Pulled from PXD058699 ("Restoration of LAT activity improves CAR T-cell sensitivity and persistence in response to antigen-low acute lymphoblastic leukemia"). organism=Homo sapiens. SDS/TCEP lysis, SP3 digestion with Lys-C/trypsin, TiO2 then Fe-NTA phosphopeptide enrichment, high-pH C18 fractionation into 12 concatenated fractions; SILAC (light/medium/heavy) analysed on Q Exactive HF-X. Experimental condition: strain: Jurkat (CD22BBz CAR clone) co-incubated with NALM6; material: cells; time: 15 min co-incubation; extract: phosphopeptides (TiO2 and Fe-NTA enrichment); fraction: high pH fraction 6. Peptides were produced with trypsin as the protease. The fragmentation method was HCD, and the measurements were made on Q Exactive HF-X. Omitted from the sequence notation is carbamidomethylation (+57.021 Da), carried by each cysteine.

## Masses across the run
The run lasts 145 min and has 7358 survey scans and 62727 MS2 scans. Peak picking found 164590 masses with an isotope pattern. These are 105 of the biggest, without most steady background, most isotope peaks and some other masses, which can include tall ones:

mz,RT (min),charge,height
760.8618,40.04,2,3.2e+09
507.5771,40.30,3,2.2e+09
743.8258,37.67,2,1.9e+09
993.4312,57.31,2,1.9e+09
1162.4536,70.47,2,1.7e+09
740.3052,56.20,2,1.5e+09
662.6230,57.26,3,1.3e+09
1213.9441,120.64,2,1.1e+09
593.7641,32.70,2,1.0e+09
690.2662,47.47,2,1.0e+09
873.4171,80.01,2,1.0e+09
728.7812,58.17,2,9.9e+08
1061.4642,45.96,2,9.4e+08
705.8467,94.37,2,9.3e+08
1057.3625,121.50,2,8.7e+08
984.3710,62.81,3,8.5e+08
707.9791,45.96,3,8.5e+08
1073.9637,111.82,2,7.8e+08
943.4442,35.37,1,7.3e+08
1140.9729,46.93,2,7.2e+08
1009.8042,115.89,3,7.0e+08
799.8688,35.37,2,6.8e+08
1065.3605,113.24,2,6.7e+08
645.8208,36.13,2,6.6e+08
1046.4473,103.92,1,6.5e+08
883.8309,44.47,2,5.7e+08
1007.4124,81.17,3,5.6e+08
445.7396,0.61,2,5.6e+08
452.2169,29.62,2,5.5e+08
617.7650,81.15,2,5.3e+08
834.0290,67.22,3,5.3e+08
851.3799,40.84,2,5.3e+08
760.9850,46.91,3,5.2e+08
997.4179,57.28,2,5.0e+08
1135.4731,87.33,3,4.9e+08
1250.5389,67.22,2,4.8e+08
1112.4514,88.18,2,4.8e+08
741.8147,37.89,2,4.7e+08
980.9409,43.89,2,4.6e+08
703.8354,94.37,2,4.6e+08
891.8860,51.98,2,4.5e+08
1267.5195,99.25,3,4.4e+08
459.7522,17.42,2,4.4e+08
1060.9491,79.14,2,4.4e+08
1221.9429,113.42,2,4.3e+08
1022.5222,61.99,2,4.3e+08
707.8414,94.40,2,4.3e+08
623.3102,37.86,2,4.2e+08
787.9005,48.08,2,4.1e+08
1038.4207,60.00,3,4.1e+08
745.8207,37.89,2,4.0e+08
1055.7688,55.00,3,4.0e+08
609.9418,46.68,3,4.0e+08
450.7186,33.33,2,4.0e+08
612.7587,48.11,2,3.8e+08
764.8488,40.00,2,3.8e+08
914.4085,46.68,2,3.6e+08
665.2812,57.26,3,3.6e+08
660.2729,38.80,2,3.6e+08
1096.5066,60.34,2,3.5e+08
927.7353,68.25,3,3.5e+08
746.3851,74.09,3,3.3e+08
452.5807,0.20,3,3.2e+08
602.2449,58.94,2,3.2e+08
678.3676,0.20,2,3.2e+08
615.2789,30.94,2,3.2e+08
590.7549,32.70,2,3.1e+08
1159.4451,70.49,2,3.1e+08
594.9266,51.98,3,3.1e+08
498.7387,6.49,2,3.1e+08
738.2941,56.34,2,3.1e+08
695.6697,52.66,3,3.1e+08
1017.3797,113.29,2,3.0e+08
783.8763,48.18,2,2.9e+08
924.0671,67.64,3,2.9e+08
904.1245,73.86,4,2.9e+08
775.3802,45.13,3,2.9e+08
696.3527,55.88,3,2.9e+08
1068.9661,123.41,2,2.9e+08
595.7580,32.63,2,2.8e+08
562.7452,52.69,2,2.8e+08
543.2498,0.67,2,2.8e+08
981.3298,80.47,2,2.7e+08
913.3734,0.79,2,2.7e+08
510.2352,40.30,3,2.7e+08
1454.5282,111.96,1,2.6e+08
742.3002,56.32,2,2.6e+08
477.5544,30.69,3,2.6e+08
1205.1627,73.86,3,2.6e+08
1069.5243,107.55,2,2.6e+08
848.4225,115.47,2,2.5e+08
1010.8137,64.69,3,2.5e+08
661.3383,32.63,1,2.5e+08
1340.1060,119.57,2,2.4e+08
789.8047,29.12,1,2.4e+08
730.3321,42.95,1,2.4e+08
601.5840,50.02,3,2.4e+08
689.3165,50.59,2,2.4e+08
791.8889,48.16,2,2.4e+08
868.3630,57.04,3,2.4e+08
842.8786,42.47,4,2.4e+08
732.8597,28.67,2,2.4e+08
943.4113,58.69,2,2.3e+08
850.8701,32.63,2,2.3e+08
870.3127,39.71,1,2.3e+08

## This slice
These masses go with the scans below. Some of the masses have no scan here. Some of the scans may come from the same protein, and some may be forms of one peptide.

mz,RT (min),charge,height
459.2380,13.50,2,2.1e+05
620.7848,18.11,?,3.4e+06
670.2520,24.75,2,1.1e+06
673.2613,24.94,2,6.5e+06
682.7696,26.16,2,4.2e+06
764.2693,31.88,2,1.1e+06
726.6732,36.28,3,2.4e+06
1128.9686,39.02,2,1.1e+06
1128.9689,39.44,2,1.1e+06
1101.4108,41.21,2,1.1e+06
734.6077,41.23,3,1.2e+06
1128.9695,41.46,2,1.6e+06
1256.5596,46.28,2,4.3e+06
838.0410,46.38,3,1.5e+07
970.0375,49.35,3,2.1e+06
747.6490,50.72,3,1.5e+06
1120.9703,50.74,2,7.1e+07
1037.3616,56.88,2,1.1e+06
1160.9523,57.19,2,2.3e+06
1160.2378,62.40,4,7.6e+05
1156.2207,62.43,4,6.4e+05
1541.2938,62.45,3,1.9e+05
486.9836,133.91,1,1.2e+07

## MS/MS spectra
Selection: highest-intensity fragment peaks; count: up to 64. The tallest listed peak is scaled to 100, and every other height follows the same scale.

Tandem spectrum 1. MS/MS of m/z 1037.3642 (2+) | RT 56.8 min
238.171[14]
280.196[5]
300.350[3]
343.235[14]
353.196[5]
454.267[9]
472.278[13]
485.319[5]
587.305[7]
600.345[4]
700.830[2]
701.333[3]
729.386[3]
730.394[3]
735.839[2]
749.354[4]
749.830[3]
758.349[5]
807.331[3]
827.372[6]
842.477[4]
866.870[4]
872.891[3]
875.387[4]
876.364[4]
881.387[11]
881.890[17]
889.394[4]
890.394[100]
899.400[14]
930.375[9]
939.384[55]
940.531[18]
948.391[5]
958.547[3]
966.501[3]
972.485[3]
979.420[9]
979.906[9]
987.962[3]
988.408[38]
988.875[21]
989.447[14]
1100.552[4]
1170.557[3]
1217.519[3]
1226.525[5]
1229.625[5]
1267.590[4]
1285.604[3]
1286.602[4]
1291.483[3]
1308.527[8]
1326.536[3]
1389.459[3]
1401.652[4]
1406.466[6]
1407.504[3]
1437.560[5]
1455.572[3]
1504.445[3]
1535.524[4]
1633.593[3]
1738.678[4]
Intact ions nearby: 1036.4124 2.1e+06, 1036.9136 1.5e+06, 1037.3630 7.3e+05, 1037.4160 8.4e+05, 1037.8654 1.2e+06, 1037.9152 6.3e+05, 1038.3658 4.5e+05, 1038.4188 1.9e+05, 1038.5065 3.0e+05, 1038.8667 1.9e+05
Ions assigned: y3 343.235, y4 472.278, y5 587.305, y9 1100.552, y12 1401.652, y12²⁺ 701.333, y4-H2O 454.267, y13-H3PO4²⁺ 735.839, y16-H3PO4²⁺ 876.364
Candidate: GS[Phospho]GGS[Phospho]S[Phospho]GDELREDDEPVK, 85%; or something unlisted, 15%
Source protein: Hepatoma-derived growth factor-related protein 2 (HDGFL2, Q7Z4V5)

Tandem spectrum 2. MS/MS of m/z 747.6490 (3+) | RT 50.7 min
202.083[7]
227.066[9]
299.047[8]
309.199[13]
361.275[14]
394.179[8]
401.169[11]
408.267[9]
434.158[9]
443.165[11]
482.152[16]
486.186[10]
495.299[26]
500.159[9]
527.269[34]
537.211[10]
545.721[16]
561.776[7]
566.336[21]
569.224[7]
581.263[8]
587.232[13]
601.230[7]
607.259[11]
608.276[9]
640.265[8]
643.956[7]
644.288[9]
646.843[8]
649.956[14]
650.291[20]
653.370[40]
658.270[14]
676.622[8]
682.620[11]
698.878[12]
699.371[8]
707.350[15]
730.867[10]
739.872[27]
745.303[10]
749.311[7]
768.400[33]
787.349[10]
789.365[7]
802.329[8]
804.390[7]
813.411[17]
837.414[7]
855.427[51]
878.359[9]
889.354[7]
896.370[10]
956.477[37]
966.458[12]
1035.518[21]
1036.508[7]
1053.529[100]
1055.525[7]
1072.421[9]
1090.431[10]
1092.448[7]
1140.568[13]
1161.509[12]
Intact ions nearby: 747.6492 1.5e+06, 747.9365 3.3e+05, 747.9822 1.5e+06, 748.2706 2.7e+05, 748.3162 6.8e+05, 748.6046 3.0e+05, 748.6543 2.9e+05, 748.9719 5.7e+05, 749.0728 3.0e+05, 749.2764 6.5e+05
Ions assigned: y2 309.199, y3 408.267, y4 495.299, y5 566.336, y6 653.370, y7 768.400, y8 855.427, y9 956.477, y10 1053.529, y10²⁺ 527.269, y11 1140.568, b2 299.047, y8-H2O 837.414, y10-H2O 1035.518, y10-NH3 1036.508, y11-H2O²⁺ 561.776, b5-H3PO4 486.186, b6-H3PO4 587.232, b7-H3PO4 658.270, b8-H3PO4 745.303, b9-H3PO4 802.329, b10-H3PO4 889.354, b12-H3PO4 1090.431, internal SN 202.083, internal PTSD 401.169
Candidate: MS[Phospho]PMGTASGSNSPTSDSASVQR[Label:13C(6)], 95%
Source protein: AN1-type zinc finger protein 5 (ZFAND5, O76080)

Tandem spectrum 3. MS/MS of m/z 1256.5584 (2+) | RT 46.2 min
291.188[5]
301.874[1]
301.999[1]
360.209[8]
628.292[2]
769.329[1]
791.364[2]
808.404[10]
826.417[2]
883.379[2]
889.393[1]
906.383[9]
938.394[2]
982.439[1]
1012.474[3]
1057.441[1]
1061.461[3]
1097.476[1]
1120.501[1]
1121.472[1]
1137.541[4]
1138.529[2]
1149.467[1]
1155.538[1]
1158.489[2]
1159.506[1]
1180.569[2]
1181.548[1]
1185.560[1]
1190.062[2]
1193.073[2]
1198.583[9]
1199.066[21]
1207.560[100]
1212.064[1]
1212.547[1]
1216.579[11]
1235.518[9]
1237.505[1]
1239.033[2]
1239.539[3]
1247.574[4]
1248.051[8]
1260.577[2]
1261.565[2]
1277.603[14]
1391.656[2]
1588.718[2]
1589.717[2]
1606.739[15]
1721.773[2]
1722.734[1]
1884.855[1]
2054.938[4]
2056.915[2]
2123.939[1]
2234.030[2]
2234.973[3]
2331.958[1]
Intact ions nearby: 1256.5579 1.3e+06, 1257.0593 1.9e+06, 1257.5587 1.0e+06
Ions assigned: y6 769.329, y7 883.379, y8 982.439, y11 1277.603, y12 1391.656, y14 1606.739, y15 1721.773, y18 2054.938, b2 291.188, b5 628.292, b6 791.364, b7 906.383, b9 1121.472, b10 1235.518, b20 2331.958, y11-NH3 1260.577, y14-H2O 1588.718, y14-NH3 1589.717, y19-H3PO4 2123.939, b3-H3PO4 360.209, b7-H3PO4 808.404, b10-H3PO4 1137.541, b20-H3PO4 2234.030, p-H3PO4²⁺ 1207.560, p-NH3²⁺ 1248.051
Candidate: R[Label:13C(6)]QS[Phospho]GLYDSQNPPTVNNCAQDR[Label:13C(6)], 99%
Source protein: Formin-binding protein 1 (FNBP1, Q96RU3)

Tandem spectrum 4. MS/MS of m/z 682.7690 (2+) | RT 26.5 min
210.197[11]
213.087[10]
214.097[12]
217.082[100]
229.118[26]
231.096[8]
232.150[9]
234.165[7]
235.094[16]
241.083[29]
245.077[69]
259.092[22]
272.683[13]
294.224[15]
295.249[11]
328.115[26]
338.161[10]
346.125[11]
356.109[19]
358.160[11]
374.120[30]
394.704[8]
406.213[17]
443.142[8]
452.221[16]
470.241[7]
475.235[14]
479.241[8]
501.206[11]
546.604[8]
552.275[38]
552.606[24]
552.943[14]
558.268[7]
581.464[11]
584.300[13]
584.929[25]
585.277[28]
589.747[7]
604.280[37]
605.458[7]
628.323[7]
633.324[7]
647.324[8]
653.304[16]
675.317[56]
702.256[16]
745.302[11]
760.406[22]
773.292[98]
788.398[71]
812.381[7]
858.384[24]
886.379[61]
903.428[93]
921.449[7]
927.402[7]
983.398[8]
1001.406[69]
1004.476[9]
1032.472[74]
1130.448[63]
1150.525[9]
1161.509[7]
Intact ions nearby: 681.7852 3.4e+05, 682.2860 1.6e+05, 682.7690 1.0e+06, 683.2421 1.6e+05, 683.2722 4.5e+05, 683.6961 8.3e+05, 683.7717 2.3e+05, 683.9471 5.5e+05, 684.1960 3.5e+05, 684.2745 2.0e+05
Ions assigned: y2 235.094, b2 234.165, b4 406.213, b6 702.256, b7 773.292, b8 886.379, b9 1001.406, b9²⁺ 501.206, b10 1130.448, y2-H2O 217.082, y3-H2O 346.125, b5-H3PO4 475.235, b6-H3PO4 604.280, b7-H3PO4 675.317, b7-H3PO4²⁺ 338.161, b8-H3PO4 788.398, b8-H3PO4²⁺ 394.704, b9-H3PO4 903.428, b9-H2O 983.398, b9-H3PO4²⁺ 452.221, b10-H3PO4 1032.472, b11-H3PO4 1161.509, a7 745.302, a8 858.384, internal LD 229.118, internal EE-CO 231.096, internal EE-H2O 241.083, internal DE 245.077, internal EE 259.092, internal DEE-H2O 356.109, internal LDE 358.160, internal DEE 374.120
Candidate: AR[Label:13C(6)]GDS[Phospho]EALDEES, 99%
Source protein: Hepatoma-derived growth factor-related protein 2 (HDGFL2, Q7Z4V5)

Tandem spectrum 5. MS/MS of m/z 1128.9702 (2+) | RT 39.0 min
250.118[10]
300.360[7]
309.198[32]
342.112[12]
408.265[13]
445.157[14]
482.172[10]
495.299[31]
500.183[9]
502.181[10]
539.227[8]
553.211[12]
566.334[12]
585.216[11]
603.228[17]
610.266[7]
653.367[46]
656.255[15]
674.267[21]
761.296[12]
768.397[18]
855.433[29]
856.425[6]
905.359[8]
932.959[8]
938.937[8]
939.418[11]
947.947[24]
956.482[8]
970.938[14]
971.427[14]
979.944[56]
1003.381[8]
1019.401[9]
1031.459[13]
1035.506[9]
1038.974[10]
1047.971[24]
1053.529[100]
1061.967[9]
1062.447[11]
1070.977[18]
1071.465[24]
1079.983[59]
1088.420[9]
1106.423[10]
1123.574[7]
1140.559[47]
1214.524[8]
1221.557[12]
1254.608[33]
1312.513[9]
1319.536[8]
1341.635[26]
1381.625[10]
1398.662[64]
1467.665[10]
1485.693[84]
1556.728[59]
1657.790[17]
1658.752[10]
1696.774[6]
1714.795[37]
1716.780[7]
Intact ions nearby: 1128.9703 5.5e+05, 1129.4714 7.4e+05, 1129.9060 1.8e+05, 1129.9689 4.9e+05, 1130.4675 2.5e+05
Relative to scan 2, the neutral mass is about 16.00 Da heavier. Recurring here: scan 2's y4, y5, y6, y7, y8, y9, y10 and y11.
Ions assigned: y2 309.198, y3 408.265, y4 495.299, y5 566.334, y6 653.367, y7 768.397, y8 855.433, y9 956.482, y10 1053.529, y11 1140.559, y12 1254.608, y13 1341.635, y14 1398.662, y15 1485.693, y16 1556.728, y17 1657.790, y18 1714.795, y20²⁺ 979.944, y10-H2O 1035.506, y14-NH3 1381.625, y15-H2O 1467.665, y18-H2O 1696.774, y20-CH4SO²⁺ 947.947, y20-H2O²⁺ 970.938, y20-NH3²⁺ 971.427, b4-H3PO4 445.157, b5-H3PO4 502.181, b6-H3PO4 603.228, b7-H3PO4 674.267, b8-H3PO4 761.296, b10-H3PO4 905.359, b11-H3PO4 1019.401, b12-H3PO4 1106.423, p-H3PO4²⁺ 1079.983
Candidate: MS[Phospho]PM[Oxidation]GTASGSNSPTSDSASVQR[Label:13C(6)], 85%; or M[Oxidation]S[Phospho]PMGTASGSNSPTSDSASVQR[Label:13C(6)], 10%
Source protein: AN1-type zinc finger protein 5 (ZFAND5, O76080)

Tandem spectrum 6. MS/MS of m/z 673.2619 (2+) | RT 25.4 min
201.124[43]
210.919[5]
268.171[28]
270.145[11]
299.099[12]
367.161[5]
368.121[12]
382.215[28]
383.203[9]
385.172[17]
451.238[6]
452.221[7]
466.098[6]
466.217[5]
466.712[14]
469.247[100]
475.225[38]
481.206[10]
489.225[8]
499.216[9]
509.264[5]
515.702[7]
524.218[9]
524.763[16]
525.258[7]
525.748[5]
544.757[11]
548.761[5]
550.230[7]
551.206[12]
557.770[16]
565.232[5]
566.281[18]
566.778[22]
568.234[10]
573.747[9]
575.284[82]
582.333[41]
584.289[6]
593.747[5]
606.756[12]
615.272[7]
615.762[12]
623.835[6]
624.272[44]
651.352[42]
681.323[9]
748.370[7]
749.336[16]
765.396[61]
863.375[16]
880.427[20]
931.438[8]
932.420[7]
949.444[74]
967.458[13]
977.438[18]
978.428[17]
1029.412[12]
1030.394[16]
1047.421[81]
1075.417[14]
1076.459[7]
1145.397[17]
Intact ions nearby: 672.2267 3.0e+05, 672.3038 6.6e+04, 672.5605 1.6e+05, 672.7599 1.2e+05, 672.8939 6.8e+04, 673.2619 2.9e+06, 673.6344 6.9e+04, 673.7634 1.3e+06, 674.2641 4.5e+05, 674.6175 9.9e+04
Ions assigned: y2 268.171, y3 382.215, y4 469.247, y5 582.333, y6 749.336, y7 863.375, y9 1145.397, b2 201.124, b3 368.121, y4-H2O 451.238, y4-NH3 452.221, y6-H3PO4 651.352, y7-H3PO4 765.396, y7-H3PO4²⁺ 383.203, y8-H3PO4 880.427, y9-H3PO4 1047.421, y9-H3PO4²⁺ 524.218, y10-H3PO4²⁺ 573.747, b3-H3PO4 270.145, b4-H3PO4 385.172, b5-H3PO4 499.216, p-H3PO4²⁺ 624.272
Candidate: TVS[Phospho]DNS[Phospho]LSNSR[Label:13C(6)], 99%
Source protein: Formin-binding protein 1 (FNBP1, Q96RU3)

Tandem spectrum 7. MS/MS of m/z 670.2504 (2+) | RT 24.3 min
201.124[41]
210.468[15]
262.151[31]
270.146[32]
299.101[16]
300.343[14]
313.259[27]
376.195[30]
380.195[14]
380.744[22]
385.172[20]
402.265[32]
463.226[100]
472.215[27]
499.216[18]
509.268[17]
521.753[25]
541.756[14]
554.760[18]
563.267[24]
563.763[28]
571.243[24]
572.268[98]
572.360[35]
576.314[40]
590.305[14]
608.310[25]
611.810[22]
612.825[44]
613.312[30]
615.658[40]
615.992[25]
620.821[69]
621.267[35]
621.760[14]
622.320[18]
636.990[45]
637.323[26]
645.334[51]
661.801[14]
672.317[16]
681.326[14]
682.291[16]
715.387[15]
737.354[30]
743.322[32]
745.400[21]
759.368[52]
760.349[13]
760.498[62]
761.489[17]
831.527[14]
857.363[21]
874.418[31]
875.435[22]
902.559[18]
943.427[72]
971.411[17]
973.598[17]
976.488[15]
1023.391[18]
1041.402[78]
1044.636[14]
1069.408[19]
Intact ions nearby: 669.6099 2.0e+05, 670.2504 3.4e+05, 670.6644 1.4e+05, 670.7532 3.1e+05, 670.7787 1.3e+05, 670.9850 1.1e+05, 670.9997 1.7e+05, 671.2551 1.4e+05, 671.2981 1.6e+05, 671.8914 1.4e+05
Against scan 6, this peptide measures about 6.02 Da lighter. The peaks in common include that scan's b2. Shifted by that mass: scan 6's y2 to 262.151, y3 to 376.195, y4 to 463.226, y5 to 576.314, y6 to 743.322.
Ions assigned: y2 262.151, y3 376.195, y4 463.226, y5 576.314, y6 743.322, y7 857.363, b2 201.124, y6-H3PO4 645.334, y7-H3PO4 759.368, y7-H3PO4²⁺ 380.195, y9-H3PO4 1041.402, b3-H3PO4 270.146, b4-H3PO4 385.172, b5-H3PO4 499.216, p-H3PO4²⁺ 621.267
Candidate: TVS[Phospho]DNS[Phospho]LSNSR, 95%
Source protein: Formin-binding protein 1 (FNBP1, Q96RU3)

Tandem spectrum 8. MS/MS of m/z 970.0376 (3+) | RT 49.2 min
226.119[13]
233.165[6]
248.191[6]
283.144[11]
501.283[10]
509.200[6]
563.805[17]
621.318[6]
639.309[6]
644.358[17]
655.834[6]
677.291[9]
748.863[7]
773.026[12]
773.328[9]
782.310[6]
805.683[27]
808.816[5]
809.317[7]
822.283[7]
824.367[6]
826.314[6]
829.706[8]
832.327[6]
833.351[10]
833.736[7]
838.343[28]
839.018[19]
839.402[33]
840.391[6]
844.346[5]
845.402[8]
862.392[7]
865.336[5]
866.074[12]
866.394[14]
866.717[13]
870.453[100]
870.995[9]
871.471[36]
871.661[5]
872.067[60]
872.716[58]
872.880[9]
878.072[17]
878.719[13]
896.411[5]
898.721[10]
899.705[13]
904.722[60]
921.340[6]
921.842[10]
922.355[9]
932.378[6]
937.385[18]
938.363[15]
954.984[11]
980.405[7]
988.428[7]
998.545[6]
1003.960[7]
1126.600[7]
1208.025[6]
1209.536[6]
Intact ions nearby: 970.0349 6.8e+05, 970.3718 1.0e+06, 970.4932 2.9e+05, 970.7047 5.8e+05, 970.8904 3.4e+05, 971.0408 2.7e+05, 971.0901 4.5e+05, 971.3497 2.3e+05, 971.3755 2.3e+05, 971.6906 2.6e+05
Ions assigned: y6 644.358, y8 870.453, y9 998.545, y11 1126.600, y11²⁺ 563.805, y12²⁺ 621.318, y13-H3PO4²⁺ 655.834, y15-H3PO4²⁺ 748.863, y17-H3PO4²⁺ 896.411, b7-H3PO4 639.309, b9-H3PO4 921.340, p-H3PO4³⁺ 937.385
Candidate: KAPS[Phospho]ASDS[Phospho]DS[Phospho]KADS[Phospho]DGAKPEPVAMAR, 35%; or KAPSAS[Phospho]DS[Phospho]DS[Phospho]KADS[Phospho]DGAKPEPVAMAR, 30%; or something unlisted, 35%
Source protein: Hepatoma-derived growth factor-related protein 2 (HDGFL2, Q7Z4V5), if the peptide is right

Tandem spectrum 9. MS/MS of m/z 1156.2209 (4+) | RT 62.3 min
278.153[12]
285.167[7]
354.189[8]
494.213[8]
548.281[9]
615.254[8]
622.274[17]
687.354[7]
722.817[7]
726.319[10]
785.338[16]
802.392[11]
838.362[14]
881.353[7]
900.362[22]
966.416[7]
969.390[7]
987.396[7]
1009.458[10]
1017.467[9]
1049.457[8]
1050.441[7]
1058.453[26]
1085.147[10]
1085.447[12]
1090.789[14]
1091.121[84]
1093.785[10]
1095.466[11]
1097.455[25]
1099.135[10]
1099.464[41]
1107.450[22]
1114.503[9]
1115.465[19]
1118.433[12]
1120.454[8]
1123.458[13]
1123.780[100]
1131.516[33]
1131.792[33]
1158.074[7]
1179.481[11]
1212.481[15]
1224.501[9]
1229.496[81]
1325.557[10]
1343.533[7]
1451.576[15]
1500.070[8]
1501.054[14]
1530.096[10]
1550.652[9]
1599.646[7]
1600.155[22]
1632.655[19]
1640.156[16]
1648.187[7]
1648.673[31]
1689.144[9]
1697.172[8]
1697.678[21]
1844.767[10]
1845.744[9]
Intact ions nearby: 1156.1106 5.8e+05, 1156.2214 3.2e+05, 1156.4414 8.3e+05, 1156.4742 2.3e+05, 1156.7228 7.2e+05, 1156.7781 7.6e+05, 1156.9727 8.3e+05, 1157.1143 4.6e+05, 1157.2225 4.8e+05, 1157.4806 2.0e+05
Ions assigned: y2 278.153, y7 838.362, y8 966.416, y9 1095.466, y10 1224.501, y11 1325.557, y14 1632.655, y16 1844.767, y25²⁺ 1500.070, y27²⁺ 1600.155, y28²⁺ 1648.673, y29²⁺ 1697.172, y29³⁺ 1131.792, y31³⁺ 1212.481, b2 285.167, b5 622.274, b6 785.338, b7 900.362, b8 987.396, b9 1115.465, b10 1229.496, b10²⁺ 615.254, y28-H3PO4²⁺ 1599.646, y29-H3PO4²⁺ 1648.187, b3-H3PO4 354.189, b6-H3PO4 687.354, b7-H3PO4 802.392, b8-H2O 969.390, b9-H3PO4 1017.467, b9-H2O 1097.455, b10-H3PO4 1131.516, b20-H3PO4²⁺ 1114.503, b28-H2O²⁺ 1640.156, y29²⁺ M+1 1697.678
Candidate: RQS[Phospho]GLYDSQNPPTVNNCAQDRES[Phospho]PDGSYTEEQSQESEMK, 85%; or RQS[Phospho]GLYDSQNPPTVNNCAQDRESPDGS[Phospho]YTEEQSQESEMK, 5%
Source protein: Formin-binding protein 1 (FNBP1, Q96RU3)

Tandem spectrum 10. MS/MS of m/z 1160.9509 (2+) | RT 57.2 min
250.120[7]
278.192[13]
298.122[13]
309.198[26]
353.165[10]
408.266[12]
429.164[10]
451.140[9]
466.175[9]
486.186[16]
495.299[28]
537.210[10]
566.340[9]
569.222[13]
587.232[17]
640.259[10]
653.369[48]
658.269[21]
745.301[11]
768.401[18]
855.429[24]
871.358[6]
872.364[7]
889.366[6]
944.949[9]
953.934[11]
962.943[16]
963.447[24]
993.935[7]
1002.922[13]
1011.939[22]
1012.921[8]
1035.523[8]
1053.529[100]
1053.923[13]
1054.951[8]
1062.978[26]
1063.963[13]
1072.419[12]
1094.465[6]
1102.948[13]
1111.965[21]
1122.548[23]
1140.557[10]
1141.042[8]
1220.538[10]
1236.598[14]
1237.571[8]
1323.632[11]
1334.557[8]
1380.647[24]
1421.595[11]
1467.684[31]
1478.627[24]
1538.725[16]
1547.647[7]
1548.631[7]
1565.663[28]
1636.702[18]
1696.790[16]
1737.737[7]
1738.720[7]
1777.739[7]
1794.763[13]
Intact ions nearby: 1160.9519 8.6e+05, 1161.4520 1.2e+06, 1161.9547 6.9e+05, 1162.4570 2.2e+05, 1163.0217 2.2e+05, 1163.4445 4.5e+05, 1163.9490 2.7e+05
Relative to scan 2, this peptide measures about 79.96 Da heavier. Recurring here: scan 2's y2, y3, y4, y5, y6, y7, y8 and y10. Shifted by that mass: that scan's y11 to 1220.538.
Ions assigned: y2 309.198, y3 408.266, y4 495.299, y5 566.340, y6 653.369, y7 768.401, y8 855.429, y10 1053.529, y11 1220.538, y12 1334.557, y13 1421.595, y14 1478.627, y15 1565.663, y16 1636.702, y17 1737.737, y18 1794.763, y20²⁺ 1011.939, y10-H2O 1035.523, y11-H3PO4 1122.548, y12-H3PO4 1236.598, y13-H3PO4 1323.632, y14-H3PO4 1380.647, y15-H3PO4 1467.684, y15-H2O 1547.647, y15-NH3 1548.631, y16-H3PO4 1538.725, y18-H3PO4 1696.790, y18-NH3 1777.739, y20-H3PO4²⁺ 962.943, y20-H2O²⁺ 1002.922, b3-H3PO4 298.122, b4-H3PO4 429.164, b5-H3PO4 486.186, b6-H3PO4 587.232, b7-H3PO4 658.269, b8-H3PO4 745.301, b10-H3PO4 889.366, p-H3PO4²⁺ 1111.965, y20-H3PO4²⁺ M+1 963.447
Candidate: MS[Phospho]PMGTASGSNS[Phospho]PTSDSASVQR[Label:13C(6)], 98%
Source protein: AN1-type zinc finger protein 5 (ZFAND5, O76080)

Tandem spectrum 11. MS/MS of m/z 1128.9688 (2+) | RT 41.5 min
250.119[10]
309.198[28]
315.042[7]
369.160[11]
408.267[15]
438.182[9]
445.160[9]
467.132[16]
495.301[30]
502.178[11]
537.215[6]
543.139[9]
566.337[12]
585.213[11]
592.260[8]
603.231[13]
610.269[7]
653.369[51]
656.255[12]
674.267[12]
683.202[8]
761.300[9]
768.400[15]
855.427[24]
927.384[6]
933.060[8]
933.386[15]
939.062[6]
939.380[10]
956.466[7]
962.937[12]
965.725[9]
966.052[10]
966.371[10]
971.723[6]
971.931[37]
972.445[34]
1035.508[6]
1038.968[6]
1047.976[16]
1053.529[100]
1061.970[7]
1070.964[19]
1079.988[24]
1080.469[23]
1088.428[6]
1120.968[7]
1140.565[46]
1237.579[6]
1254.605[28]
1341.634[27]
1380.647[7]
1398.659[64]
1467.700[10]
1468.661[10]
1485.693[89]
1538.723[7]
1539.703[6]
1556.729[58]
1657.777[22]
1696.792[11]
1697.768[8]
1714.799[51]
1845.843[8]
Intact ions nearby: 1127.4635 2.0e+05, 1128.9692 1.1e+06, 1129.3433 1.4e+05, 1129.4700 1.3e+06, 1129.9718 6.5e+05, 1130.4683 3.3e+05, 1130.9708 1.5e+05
Same precursor as scan 5, but 3 min later. A modification may sit on another residue here, which would move the fragments between the two sites. Shared peaks include that scan's y11, y12, y13, y14, y15, y16, y17 and y18.
Ions assigned: y2 309.198, y3 408.267, y4 495.301, y5 566.337, y6 653.369, y7 768.400, y8 855.427, y10 1053.529, y11 1140.565, y12 1254.605, y13 1341.634, y14 1398.659, y15 1485.693, y16 1556.729, y17 1657.777, y18 1714.799, y19 1845.843, b2 315.042, b4 543.139, y12-NH3 1237.579, y14-H2O 1380.647, y15-NH3 1468.661, y16-H2O 1538.723, y16-NH3 1539.703, y18-H2O 1696.792, y18-NH3 1697.768, y20-H2O²⁺ 962.937, b4-H3PO4 445.160, b5-H3PO4 502.178, b6-H3PO4 603.231, b7-H3PO4 674.267, b8-H3PO4 761.300, p-H3PO4²⁺ 1079.988
Candidate: M[Oxidation]S[Phospho]PMGTASGSNSPTSDSASVQR[Label:13C(6)], 90%; or MS[Phospho]PM[Oxidation]GTASGSNSPTSDSASVQR[Label:13C(6)], 5%
Source protein: AN1-type zinc finger protein 5 (ZFAND5, O76080)

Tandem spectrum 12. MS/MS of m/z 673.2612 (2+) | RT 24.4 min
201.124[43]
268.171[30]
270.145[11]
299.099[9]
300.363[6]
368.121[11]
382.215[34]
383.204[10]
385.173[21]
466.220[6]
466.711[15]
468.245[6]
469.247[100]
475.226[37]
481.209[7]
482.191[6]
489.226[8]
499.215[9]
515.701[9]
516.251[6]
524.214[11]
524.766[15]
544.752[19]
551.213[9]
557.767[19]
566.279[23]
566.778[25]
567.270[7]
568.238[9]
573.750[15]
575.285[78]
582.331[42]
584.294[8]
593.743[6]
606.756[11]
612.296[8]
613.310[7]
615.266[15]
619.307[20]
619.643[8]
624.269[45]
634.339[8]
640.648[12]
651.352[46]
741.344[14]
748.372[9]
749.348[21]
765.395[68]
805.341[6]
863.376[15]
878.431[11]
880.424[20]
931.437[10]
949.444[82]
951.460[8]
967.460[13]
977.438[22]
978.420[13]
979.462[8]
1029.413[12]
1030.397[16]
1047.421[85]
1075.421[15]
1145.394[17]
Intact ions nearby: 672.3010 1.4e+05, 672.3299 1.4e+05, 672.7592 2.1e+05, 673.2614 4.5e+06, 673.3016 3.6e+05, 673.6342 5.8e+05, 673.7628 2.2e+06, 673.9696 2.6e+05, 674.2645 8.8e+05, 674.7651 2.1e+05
Same precursor as scan 6. The peaks in common include scan 6's b2, b3, y2, y3, y4, y5, y7 and y9.
Ions assigned: y2 268.171, y3 382.215, y4 469.247, y5 582.331, y7 863.376, y9 1145.394, b2 201.124, b3 368.121, y6-H3PO4 651.352, y7-H3PO4 765.395, y7-H3PO4²⁺ 383.204, y8-H3PO4 880.424, y9-H3PO4 1047.421, y9-H3PO4²⁺ 524.214, y10-H3PO4²⁺ 573.750, b3-H3PO4 270.145, b4-H3PO4 385.173, b5-H3PO4 499.215, p-H3PO4²⁺ 624.269
Candidate: TVS[Phospho]DNS[Phospho]LSNSR[Label:13C(6)], 99%
Source protein: Formin-binding protein 1 (FNBP1, Q96RU3)

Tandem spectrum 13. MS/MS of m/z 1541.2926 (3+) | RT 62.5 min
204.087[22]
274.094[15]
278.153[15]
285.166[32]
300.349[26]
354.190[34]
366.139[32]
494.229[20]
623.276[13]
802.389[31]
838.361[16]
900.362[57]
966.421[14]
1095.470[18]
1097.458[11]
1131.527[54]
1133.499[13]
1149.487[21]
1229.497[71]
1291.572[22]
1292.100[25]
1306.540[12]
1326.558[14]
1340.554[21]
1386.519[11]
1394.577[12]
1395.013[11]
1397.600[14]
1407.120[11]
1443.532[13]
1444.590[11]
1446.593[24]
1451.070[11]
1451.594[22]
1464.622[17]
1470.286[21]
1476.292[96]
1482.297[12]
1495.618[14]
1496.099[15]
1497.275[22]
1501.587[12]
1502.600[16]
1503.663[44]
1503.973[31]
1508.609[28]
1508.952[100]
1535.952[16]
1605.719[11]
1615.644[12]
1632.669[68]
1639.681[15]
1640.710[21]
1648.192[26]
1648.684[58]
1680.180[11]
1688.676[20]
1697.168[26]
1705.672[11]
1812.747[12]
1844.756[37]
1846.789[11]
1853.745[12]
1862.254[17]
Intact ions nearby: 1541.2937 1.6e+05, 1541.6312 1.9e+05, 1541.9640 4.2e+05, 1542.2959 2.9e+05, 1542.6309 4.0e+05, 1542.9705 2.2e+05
Same neutral mass as scan 9, at another charge and at about the same time. Shared peaks include that scan's b10, y2, y7, y8, y9, y14, y16 and y29²⁺.
Ions assigned: y2 278.153, y4 494.229, y5 623.276, y7 838.361, y8 966.421, y9 1095.470, y14 1632.669, y16 1844.756, y29²⁺ 1697.168, b2 285.166, b7 900.362, b10 1229.497, b11 1326.558, y14-NH3 1615.644, y25-H3PO4²⁺ 1451.070, y29-H3PO4²⁺ 1648.192, y29-NH3²⁺ 1688.676, y32-H3PO4²⁺ 1812.747, b3-H3PO4 354.190, b7-H3PO4 802.389, b9-H2O 1097.458, b10-H3PO4 1131.527, b14-H2O 1605.719, b23-H3PO4²⁺ 1340.554, b25-H3PO4²⁺ 1446.593, p-H3PO4³⁺ 1508.609, p-H3PO4³⁺ M+1 1508.952, y29-H3PO4²⁺ M+1 1648.684
Candidate: RQS[Phospho]GLYDSQNPPTVNNCAQDRES[Phospho]PDGSYTEEQSQESEMK, 80%; or RQS[Phospho]GLYDSQNPPT[Phospho]VNNCAQDRESPDGSYTEEQSQESEMK, 5%
Source protein: Formin-binding protein 1 (FNBP1, Q96RU3)

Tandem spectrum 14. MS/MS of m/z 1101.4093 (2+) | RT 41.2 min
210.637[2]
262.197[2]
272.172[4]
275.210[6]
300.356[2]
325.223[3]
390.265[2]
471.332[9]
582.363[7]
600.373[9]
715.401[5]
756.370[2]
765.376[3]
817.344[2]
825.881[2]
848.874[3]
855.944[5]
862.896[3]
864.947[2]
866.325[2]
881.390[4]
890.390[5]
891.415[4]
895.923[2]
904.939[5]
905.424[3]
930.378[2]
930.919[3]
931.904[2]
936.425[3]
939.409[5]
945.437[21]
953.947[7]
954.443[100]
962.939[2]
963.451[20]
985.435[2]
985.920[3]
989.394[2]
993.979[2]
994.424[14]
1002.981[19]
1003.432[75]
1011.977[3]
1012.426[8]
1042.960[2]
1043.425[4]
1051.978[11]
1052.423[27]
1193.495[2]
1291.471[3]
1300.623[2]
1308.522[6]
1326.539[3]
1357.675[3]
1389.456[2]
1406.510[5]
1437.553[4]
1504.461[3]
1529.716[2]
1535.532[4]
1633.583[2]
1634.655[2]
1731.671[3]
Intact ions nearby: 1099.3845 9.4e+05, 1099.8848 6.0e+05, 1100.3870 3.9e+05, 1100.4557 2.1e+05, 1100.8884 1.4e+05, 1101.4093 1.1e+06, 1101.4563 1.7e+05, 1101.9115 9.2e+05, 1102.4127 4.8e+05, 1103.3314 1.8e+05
Compared with scan 1, the neutral mass is about 128.09 Da heavier. Shifted by that mass, divided by the ion's charge: scan 1's y3 to 471.332 (y4 here), y4 to 600.373 (y5 here), y5 to 715.401 (y6 here), y12 to 1529.716 (y13 here), y12²⁺ to 765.376 (y13²⁺ here).
Ions assigned: y2 275.210, y4 471.332, y5 600.373, y6 715.401, y11 1357.675, y13 1529.716, y13²⁺ 765.376, y14²⁺ 848.874, y17²⁺ 989.394, y5-H2O 582.363, y13-H2O²⁺ 756.370, b13-H3PO4 1389.456, b14-H3PO4 1504.461, p-H3PO4²⁺ 1052.423
Candidate: GS[Phospho]GGS[Phospho]S[Phospho]GDELREDDEPVKK, 85%; or something unlisted, 15%
Source protein: Hepatoma-derived growth factor-related protein 2 (HDGFL2, Q7Z4V5)

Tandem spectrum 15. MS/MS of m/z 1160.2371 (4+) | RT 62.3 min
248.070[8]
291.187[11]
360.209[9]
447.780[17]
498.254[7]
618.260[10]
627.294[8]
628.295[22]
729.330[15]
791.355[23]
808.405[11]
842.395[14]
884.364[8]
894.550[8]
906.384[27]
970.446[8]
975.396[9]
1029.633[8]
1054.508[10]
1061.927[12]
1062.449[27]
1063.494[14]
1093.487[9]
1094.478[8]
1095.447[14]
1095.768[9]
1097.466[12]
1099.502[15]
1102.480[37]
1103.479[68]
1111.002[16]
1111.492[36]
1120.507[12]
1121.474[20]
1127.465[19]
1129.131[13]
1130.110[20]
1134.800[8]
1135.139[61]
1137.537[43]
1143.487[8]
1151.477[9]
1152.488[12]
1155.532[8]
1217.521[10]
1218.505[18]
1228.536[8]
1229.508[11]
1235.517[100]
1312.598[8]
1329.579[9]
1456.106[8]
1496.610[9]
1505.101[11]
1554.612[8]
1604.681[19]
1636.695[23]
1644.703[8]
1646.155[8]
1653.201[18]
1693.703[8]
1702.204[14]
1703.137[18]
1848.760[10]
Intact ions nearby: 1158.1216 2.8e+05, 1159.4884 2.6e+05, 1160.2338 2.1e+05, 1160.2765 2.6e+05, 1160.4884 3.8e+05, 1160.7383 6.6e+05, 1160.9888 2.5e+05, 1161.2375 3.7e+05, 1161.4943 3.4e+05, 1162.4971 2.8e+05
Compared with scan 3, the neutral mass is about 2125.82 Da heavier. The peaks in common include that scan's b2, b5, b6, b7, b9 and b10.
Ions assigned: y4 498.254, y5 627.294, y7 842.395, y8 970.446, y9 1099.502, y10 1228.536, y11 1329.579, y14 1636.695, y16 1848.760, y25²⁺ 1505.101, y26²⁺ 1554.612, y29²⁺ 1702.204, y29³⁺ 1135.139, b2 291.187, b5 628.295, b6 791.355, b7 906.384, b9 1121.474, b10 1235.517, b10²⁺ 618.260, b38³⁺ 1496.610, y25-H3PO4²⁺ 1456.106, y28-H3PO4²⁺ 1604.681, y29-H3PO4²⁺ 1653.201, y29-NH3²⁺ 1693.703, b3-H3PO4 360.209, b7-H3PO4 808.405, b8-H2O 975.396, b10-H3PO4 1137.537, b10-H2O 1217.521, b10-NH3 1218.505, b28-H2O²⁺ 1646.155
Candidate: R[Label:13C(6)]QS[Phospho]GLYDSQNPPTVNNCAQDR[Label:13C(6)]ES[Phospho]PDGSYTEEQSQESEMK[Label:2H(4)], 90%
Source protein: Formin-binding protein 1 (FNBP1, Q96RU3)

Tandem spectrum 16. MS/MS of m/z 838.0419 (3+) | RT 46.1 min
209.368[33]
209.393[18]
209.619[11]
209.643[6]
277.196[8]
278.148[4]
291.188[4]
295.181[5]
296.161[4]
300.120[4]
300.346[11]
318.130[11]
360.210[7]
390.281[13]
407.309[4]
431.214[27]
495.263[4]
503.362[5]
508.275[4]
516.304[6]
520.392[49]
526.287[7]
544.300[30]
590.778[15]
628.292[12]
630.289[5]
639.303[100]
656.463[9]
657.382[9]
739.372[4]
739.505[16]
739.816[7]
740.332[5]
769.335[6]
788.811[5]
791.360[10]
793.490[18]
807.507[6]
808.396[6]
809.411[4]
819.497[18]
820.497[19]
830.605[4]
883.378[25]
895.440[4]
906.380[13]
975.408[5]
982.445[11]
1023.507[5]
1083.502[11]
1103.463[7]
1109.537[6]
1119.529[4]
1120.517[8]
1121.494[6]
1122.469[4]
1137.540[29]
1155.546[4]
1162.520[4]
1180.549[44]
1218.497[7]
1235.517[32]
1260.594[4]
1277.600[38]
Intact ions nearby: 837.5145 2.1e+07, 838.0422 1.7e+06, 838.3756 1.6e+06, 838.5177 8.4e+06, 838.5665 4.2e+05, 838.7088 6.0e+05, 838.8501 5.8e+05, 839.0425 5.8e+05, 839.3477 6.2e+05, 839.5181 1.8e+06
The same neutral mass as scan 3, in a different charge state and at about the same time. The peaks in common include scan 3's b5, b6, b7, b10, y6, y7, y8 and y11.
Ions assigned: y4 495.263, y6 769.335, y7 883.378, y8 982.445, y9 1083.502, y10 1180.549, y10²⁺ 590.778, y11 1277.600, y11²⁺ 639.303, b2 291.188, b5 628.292, b6 791.360, b7 906.380, b10 1235.517, b3-H3PO4 360.210, b8-H3PO4 895.440, b8-H2O 975.408, b9-H2O 1103.463, b10-H3PO4 1137.540, b10-NH3 1218.497, internal PPT-H2O 278.148, internal PPT 296.161
Candidate: R[Label:13C(6)]QS[Phospho]GLYDSQNPPTVNNCAQDR[Label:13C(6)], 99%
Source protein: Formin-binding protein 1 (FNBP1, Q96RU3)

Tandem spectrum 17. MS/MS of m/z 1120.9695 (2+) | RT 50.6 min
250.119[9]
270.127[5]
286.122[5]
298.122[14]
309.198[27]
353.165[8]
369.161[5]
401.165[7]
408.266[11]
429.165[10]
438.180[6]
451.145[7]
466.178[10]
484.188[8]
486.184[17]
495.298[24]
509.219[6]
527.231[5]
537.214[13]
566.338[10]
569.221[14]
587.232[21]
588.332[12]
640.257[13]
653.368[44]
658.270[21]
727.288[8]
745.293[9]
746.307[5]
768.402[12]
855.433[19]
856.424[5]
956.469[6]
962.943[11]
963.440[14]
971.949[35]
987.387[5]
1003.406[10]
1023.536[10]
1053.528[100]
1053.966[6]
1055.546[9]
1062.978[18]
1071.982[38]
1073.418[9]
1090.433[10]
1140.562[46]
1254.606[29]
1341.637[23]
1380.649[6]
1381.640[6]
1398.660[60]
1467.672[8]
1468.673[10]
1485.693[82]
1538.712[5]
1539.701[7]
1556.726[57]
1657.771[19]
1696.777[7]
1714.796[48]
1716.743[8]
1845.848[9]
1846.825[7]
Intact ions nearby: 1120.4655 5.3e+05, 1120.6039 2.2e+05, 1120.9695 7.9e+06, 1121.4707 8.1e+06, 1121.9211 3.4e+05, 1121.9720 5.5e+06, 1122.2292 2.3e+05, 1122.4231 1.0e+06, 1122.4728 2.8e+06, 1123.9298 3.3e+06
Same neutral mass as scan 2, at another charge and at about the same time. Recurring here: scan 2's y4, y5, y6, y7, y8, y9, y10 and y11.
Ions assigned: y2 309.198, y3 408.266, y4 495.298, y5 566.338, y6 653.368, y7 768.402, y8 855.433, y9 956.469, y10 1053.528, y11 1140.562, y12 1254.606, y13 1341.637, y14 1398.660, y15 1485.693, y16 1556.726, y17 1657.771, y18 1714.796, y19 1845.848, y20²⁺ 971.949, y14-H2O 1380.649, y14-NH3 1381.640, y15-H2O 1467.672, y15-NH3 1468.673, y16-H2O 1538.712, y16-NH3 1539.701, y18-H2O 1696.777, y20-H2O²⁺ 962.943, y20-NH3²⁺ 963.440, b3-H3PO4 298.122, b4-H3PO4 429.165, b5-H3PO4 486.184, b6-H3PO4 587.232, b7-H3PO4 658.270, b11-H3PO4 1003.406, b12-H3PO4 1090.433, p-H3PO4²⁺ 1071.982, internal PMG 286.122, internal PTSD 401.165
Candidate: MS[Phospho]PMGTASGSNSPTSDSASVQR[Label:13C(6)], 99%
Source protein: AN1-type zinc finger protein 5 (ZFAND5, O76080)

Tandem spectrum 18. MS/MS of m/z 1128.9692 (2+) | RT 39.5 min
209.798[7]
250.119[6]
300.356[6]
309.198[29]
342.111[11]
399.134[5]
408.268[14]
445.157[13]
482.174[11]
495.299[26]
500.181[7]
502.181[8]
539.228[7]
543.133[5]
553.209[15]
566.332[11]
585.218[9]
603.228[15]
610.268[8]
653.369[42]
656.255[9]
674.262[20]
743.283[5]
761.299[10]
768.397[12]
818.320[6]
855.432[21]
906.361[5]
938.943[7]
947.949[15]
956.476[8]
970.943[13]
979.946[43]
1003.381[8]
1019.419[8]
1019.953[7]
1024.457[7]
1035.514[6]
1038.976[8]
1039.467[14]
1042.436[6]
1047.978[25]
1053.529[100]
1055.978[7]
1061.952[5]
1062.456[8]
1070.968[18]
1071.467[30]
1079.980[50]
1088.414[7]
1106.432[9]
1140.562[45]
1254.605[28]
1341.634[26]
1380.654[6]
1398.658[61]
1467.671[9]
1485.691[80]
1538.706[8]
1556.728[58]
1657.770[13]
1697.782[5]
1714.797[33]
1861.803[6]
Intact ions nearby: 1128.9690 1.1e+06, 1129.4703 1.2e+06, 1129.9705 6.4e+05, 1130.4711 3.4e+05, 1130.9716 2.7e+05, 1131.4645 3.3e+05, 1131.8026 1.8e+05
The same precursor as scan 11, but 2 min earlier. A modification may sit on another residue here, which would move the fragments between the two sites. Recurring here: that scan's y11, y12, y13, y14, y15, y16, y17 and y18.
Ions assigned: y2 309.198, y3 408.268, y4 495.299, y5 566.332, y6 653.369, y7 768.397, y8 855.432, y9 956.476, y10 1053.529, y11 1140.562, y12 1254.605, y13 1341.634, y14 1398.658, y15 1485.691, y16 1556.728, y17 1657.770, y18 1714.797, y20²⁺ 979.946, b4 543.133, y10-H2O 1035.514, y14-H2O 1380.654, y15-H2O 1467.671, y16-H2O 1538.706, y18-NH3 1697.782, y20-CH4SO²⁺ 947.949, y20-H2O²⁺ 970.943, b4-H3PO4 445.157, b5-H3PO4 502.181, b6-H3PO4 603.228, b7-H3PO4 674.262, b8-H3PO4 761.299, b9-H3PO4 818.320, b12-H3PO4 1106.432, p-H3PO4²⁺ 1079.980
Candidate: MS[Phospho]PM[Oxidation]GTASGSNSPTSDSASVQR[Label:13C(6)], 90%; or M[Oxidation]S[Phospho]PMGTASGSNSPTSDSASVQR[Label:13C(6)], 5%
Source protein: AN1-type zinc finger protein 5 (ZFAND5, O76080)

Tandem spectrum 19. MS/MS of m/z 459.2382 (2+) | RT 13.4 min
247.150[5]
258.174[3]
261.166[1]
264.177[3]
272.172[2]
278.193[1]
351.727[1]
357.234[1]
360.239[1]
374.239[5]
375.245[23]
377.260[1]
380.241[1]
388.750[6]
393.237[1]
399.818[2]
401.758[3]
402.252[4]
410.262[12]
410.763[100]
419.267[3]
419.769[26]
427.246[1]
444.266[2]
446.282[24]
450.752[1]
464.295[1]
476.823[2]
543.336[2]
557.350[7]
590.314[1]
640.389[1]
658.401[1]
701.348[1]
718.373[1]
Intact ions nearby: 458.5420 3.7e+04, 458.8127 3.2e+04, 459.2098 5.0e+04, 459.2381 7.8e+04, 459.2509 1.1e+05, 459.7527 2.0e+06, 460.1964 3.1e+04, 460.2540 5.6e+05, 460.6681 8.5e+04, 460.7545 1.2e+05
Ions assigned: y3 427.246, y4 590.314, y5 718.373, y5-NH3 701.348
Candidate: AQQYFEK[Label:2H(4)], 70%; or something unlisted, 30%
Source protein: Formin-binding protein 1 (FNBP1, Q96RU3), if the peptide is right

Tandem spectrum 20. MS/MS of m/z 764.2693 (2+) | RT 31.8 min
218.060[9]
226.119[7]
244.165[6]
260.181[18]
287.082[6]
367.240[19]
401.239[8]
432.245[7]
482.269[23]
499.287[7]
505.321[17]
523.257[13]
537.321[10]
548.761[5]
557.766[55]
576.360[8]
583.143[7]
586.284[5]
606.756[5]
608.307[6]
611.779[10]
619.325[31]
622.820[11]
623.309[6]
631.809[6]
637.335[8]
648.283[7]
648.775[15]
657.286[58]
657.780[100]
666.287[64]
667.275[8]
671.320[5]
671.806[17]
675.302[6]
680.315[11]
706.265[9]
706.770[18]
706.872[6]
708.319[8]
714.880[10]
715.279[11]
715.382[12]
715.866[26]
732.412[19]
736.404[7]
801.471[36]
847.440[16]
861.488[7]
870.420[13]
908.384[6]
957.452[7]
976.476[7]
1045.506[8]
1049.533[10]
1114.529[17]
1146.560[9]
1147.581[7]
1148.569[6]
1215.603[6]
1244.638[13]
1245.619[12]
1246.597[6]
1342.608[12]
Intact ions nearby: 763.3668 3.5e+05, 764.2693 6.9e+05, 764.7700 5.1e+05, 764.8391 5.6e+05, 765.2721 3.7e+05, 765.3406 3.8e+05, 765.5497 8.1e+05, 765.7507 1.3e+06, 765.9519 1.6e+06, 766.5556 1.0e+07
Ions assigned: y3 367.240, y4 482.269, y5 619.325, y6 732.412, y7 847.440, y8 976.476, b2 218.060, y6-NH3 715.382, y9-H3PO4 1045.506, y9-H3PO4²⁺ 523.257, y10-H3PO4²⁺ 606.756, b3-H3PO4 287.082, p-H3PO4²⁺ 715.279
Candidate: CGS[Phospho]S[Phospho]EDLHDSVR[Label:13C(6)], 99%
Source protein: Hepatoma-derived growth factor-related protein 2 (HDGFL2, Q7Z4V5)

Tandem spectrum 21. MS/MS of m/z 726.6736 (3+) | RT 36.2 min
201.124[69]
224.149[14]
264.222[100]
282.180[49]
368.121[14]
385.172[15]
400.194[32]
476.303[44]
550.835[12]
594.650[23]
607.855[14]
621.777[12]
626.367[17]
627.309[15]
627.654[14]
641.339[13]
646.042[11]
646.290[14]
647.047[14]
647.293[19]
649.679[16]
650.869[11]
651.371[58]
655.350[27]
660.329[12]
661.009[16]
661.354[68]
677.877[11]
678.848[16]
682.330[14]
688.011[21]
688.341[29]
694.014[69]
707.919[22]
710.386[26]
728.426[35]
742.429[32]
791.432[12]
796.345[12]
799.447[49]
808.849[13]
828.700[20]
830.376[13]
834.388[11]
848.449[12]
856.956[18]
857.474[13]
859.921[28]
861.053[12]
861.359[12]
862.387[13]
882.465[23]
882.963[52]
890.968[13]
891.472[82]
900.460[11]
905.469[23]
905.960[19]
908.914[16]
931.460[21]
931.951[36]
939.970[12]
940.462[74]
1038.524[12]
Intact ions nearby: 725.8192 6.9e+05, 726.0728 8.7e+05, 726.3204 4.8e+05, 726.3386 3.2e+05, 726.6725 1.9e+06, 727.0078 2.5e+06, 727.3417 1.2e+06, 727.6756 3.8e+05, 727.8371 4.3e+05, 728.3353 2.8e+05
Ions assigned: y2 264.222, y4 476.303, y10²⁺ 550.835, y11²⁺ 607.855, y12²⁺ 651.371, y13²⁺ 707.919, y16²⁺ 905.960, b2 201.124, b3 368.121, y14-H3PO4²⁺ 742.429, y15-H3PO4²⁺ 799.447, y16-H3PO4²⁺ 856.956, y17-H3PO4²⁺ 940.462, b4-H3PO4 385.172, b17-H3PO4²⁺ 908.914, p-H3PO4³⁺ 694.014
Candidate: TVS[Phospho]DNS[Phospho]LSNSR[Label:13C(6)]GEGK[Label:2H(4)]PDLK[Label:2H(4)], 98%
Source protein: Formin-binding protein 1 (FNBP1, Q96RU3)

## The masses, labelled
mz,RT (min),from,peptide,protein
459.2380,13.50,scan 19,AQQYFEK[Label:2H(4)] (uncertain),"FNBP1, if the peptide is right"
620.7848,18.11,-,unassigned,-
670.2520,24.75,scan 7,TVS[Phospho]DNS[Phospho]LSNSR,FNBP1
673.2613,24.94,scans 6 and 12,TVS[Phospho]DNS[Phospho]LSNSR[Label:13C(6)],FNBP1
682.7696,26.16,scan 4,AR[Label:13C(6)]GDS[Phospho]EALDEES,HDGFL2
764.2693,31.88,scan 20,CGS[Phospho]S[Phospho]EDLHDSVR[Label:13C(6)],HDGFL2
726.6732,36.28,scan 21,TVS[Phospho]DNS[Phospho]LSNSR[Label:13C(6)]GEGK[Label:2H(4)]PDLK[Label:2H(4)],FNBP1
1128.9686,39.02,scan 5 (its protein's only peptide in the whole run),MS[Phospho]PM[Oxidation]GTASGSNSPTSDSASVQR[Label:13C(6)] (site uncertain),ZFAND5 (rests on one peptide)
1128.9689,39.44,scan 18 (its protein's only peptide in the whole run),MS[Phospho]PM[Oxidation]GTASGSNSPTSDSASVQR[Label:13C(6)] (site uncertain),ZFAND5 (rests on one peptide)
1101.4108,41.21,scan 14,GS[Phospho]GGS[Phospho]S[Phospho]GDELREDDEPVKK,HDGFL2
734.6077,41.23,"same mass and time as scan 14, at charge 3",GS[Phospho]GGS[Phospho]S[Phospho]GDELREDDEPVKK,HDGFL2
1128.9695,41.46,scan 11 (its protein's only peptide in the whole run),M[Oxidation]S[Phospho]PMGTASGSNSPTSDSASVQR[Label:13C(6)] (site uncertain),ZFAND5 (rests on one peptide)
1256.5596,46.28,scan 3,R[Label:13C(6)]QS[Phospho]GLYDSQNPPTVNNCAQDR[Label:13C(6)],FNBP1
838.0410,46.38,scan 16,R[Label:13C(6)]QS[Phospho]GLYDSQNPPTVNNCAQDR[Label:13C(6)],FNBP1
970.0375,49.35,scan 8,KAPS[Phospho]ASDS[Phospho]DS[Phospho]KADS[Phospho]DGAKPEPVAMAR (only a guess),"HDGFL2, if the peptide is right"
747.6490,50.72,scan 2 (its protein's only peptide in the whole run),MS[Phospho]PMGTASGSNSPTSDSASVQR[Label:13C(6)],ZFAND5 (rests on one peptide)
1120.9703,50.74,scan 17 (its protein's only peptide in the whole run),MS[Phospho]PMGTASGSNSPTSDSASVQR[Label:13C(6)],ZFAND5 (rests on one peptide)
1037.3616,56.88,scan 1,GS[Phospho]GGS[Phospho]S[Phospho]GDELREDDEPVK,HDGFL2
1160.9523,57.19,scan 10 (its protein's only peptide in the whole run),MS[Phospho]PMGTASGSNS[Phospho]PTSDSASVQR[Label:13C(6)],ZFAND5 (rests on one peptide)
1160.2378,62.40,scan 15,R[Label:13C(6)]QS[Phospho]GLYDSQNPPTVNNCAQDR[Label:13C(6)]ES[Phospho]PDGSYTEEQSQESEMK[Label:2H(4)],FNBP1
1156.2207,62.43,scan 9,RQS[Phospho]GLYDSQNPPTVNNCAQDRES[Phospho]PDGSYTEEQSQESEMK (site uncertain),FNBP1
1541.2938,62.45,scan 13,RQS[Phospho]GLYDSQNPPTVNNCAQDRES[Phospho]PDGSYTEEQSQESEMK (site uncertain),FNBP1
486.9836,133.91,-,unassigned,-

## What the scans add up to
- Scans 1, 4, 14 and 20: 4 peptides of Hepatoma-derived growth factor-related protein 2 (HDGFL2, Q7Z4V5). These scans cover residues 365-383, 631-642 and 660-671 of its 671 residues. Scan 8 may belong here too.
- Scans 3, 6, 7, 9, 12, 13, 15, 16 and 21: 4 peptides of Formin-binding protein 1 (FNBP1, Q96RU3). These scans cover residues 294-312 and 495-533 of its 617 residues. Scan 19 may belong here too.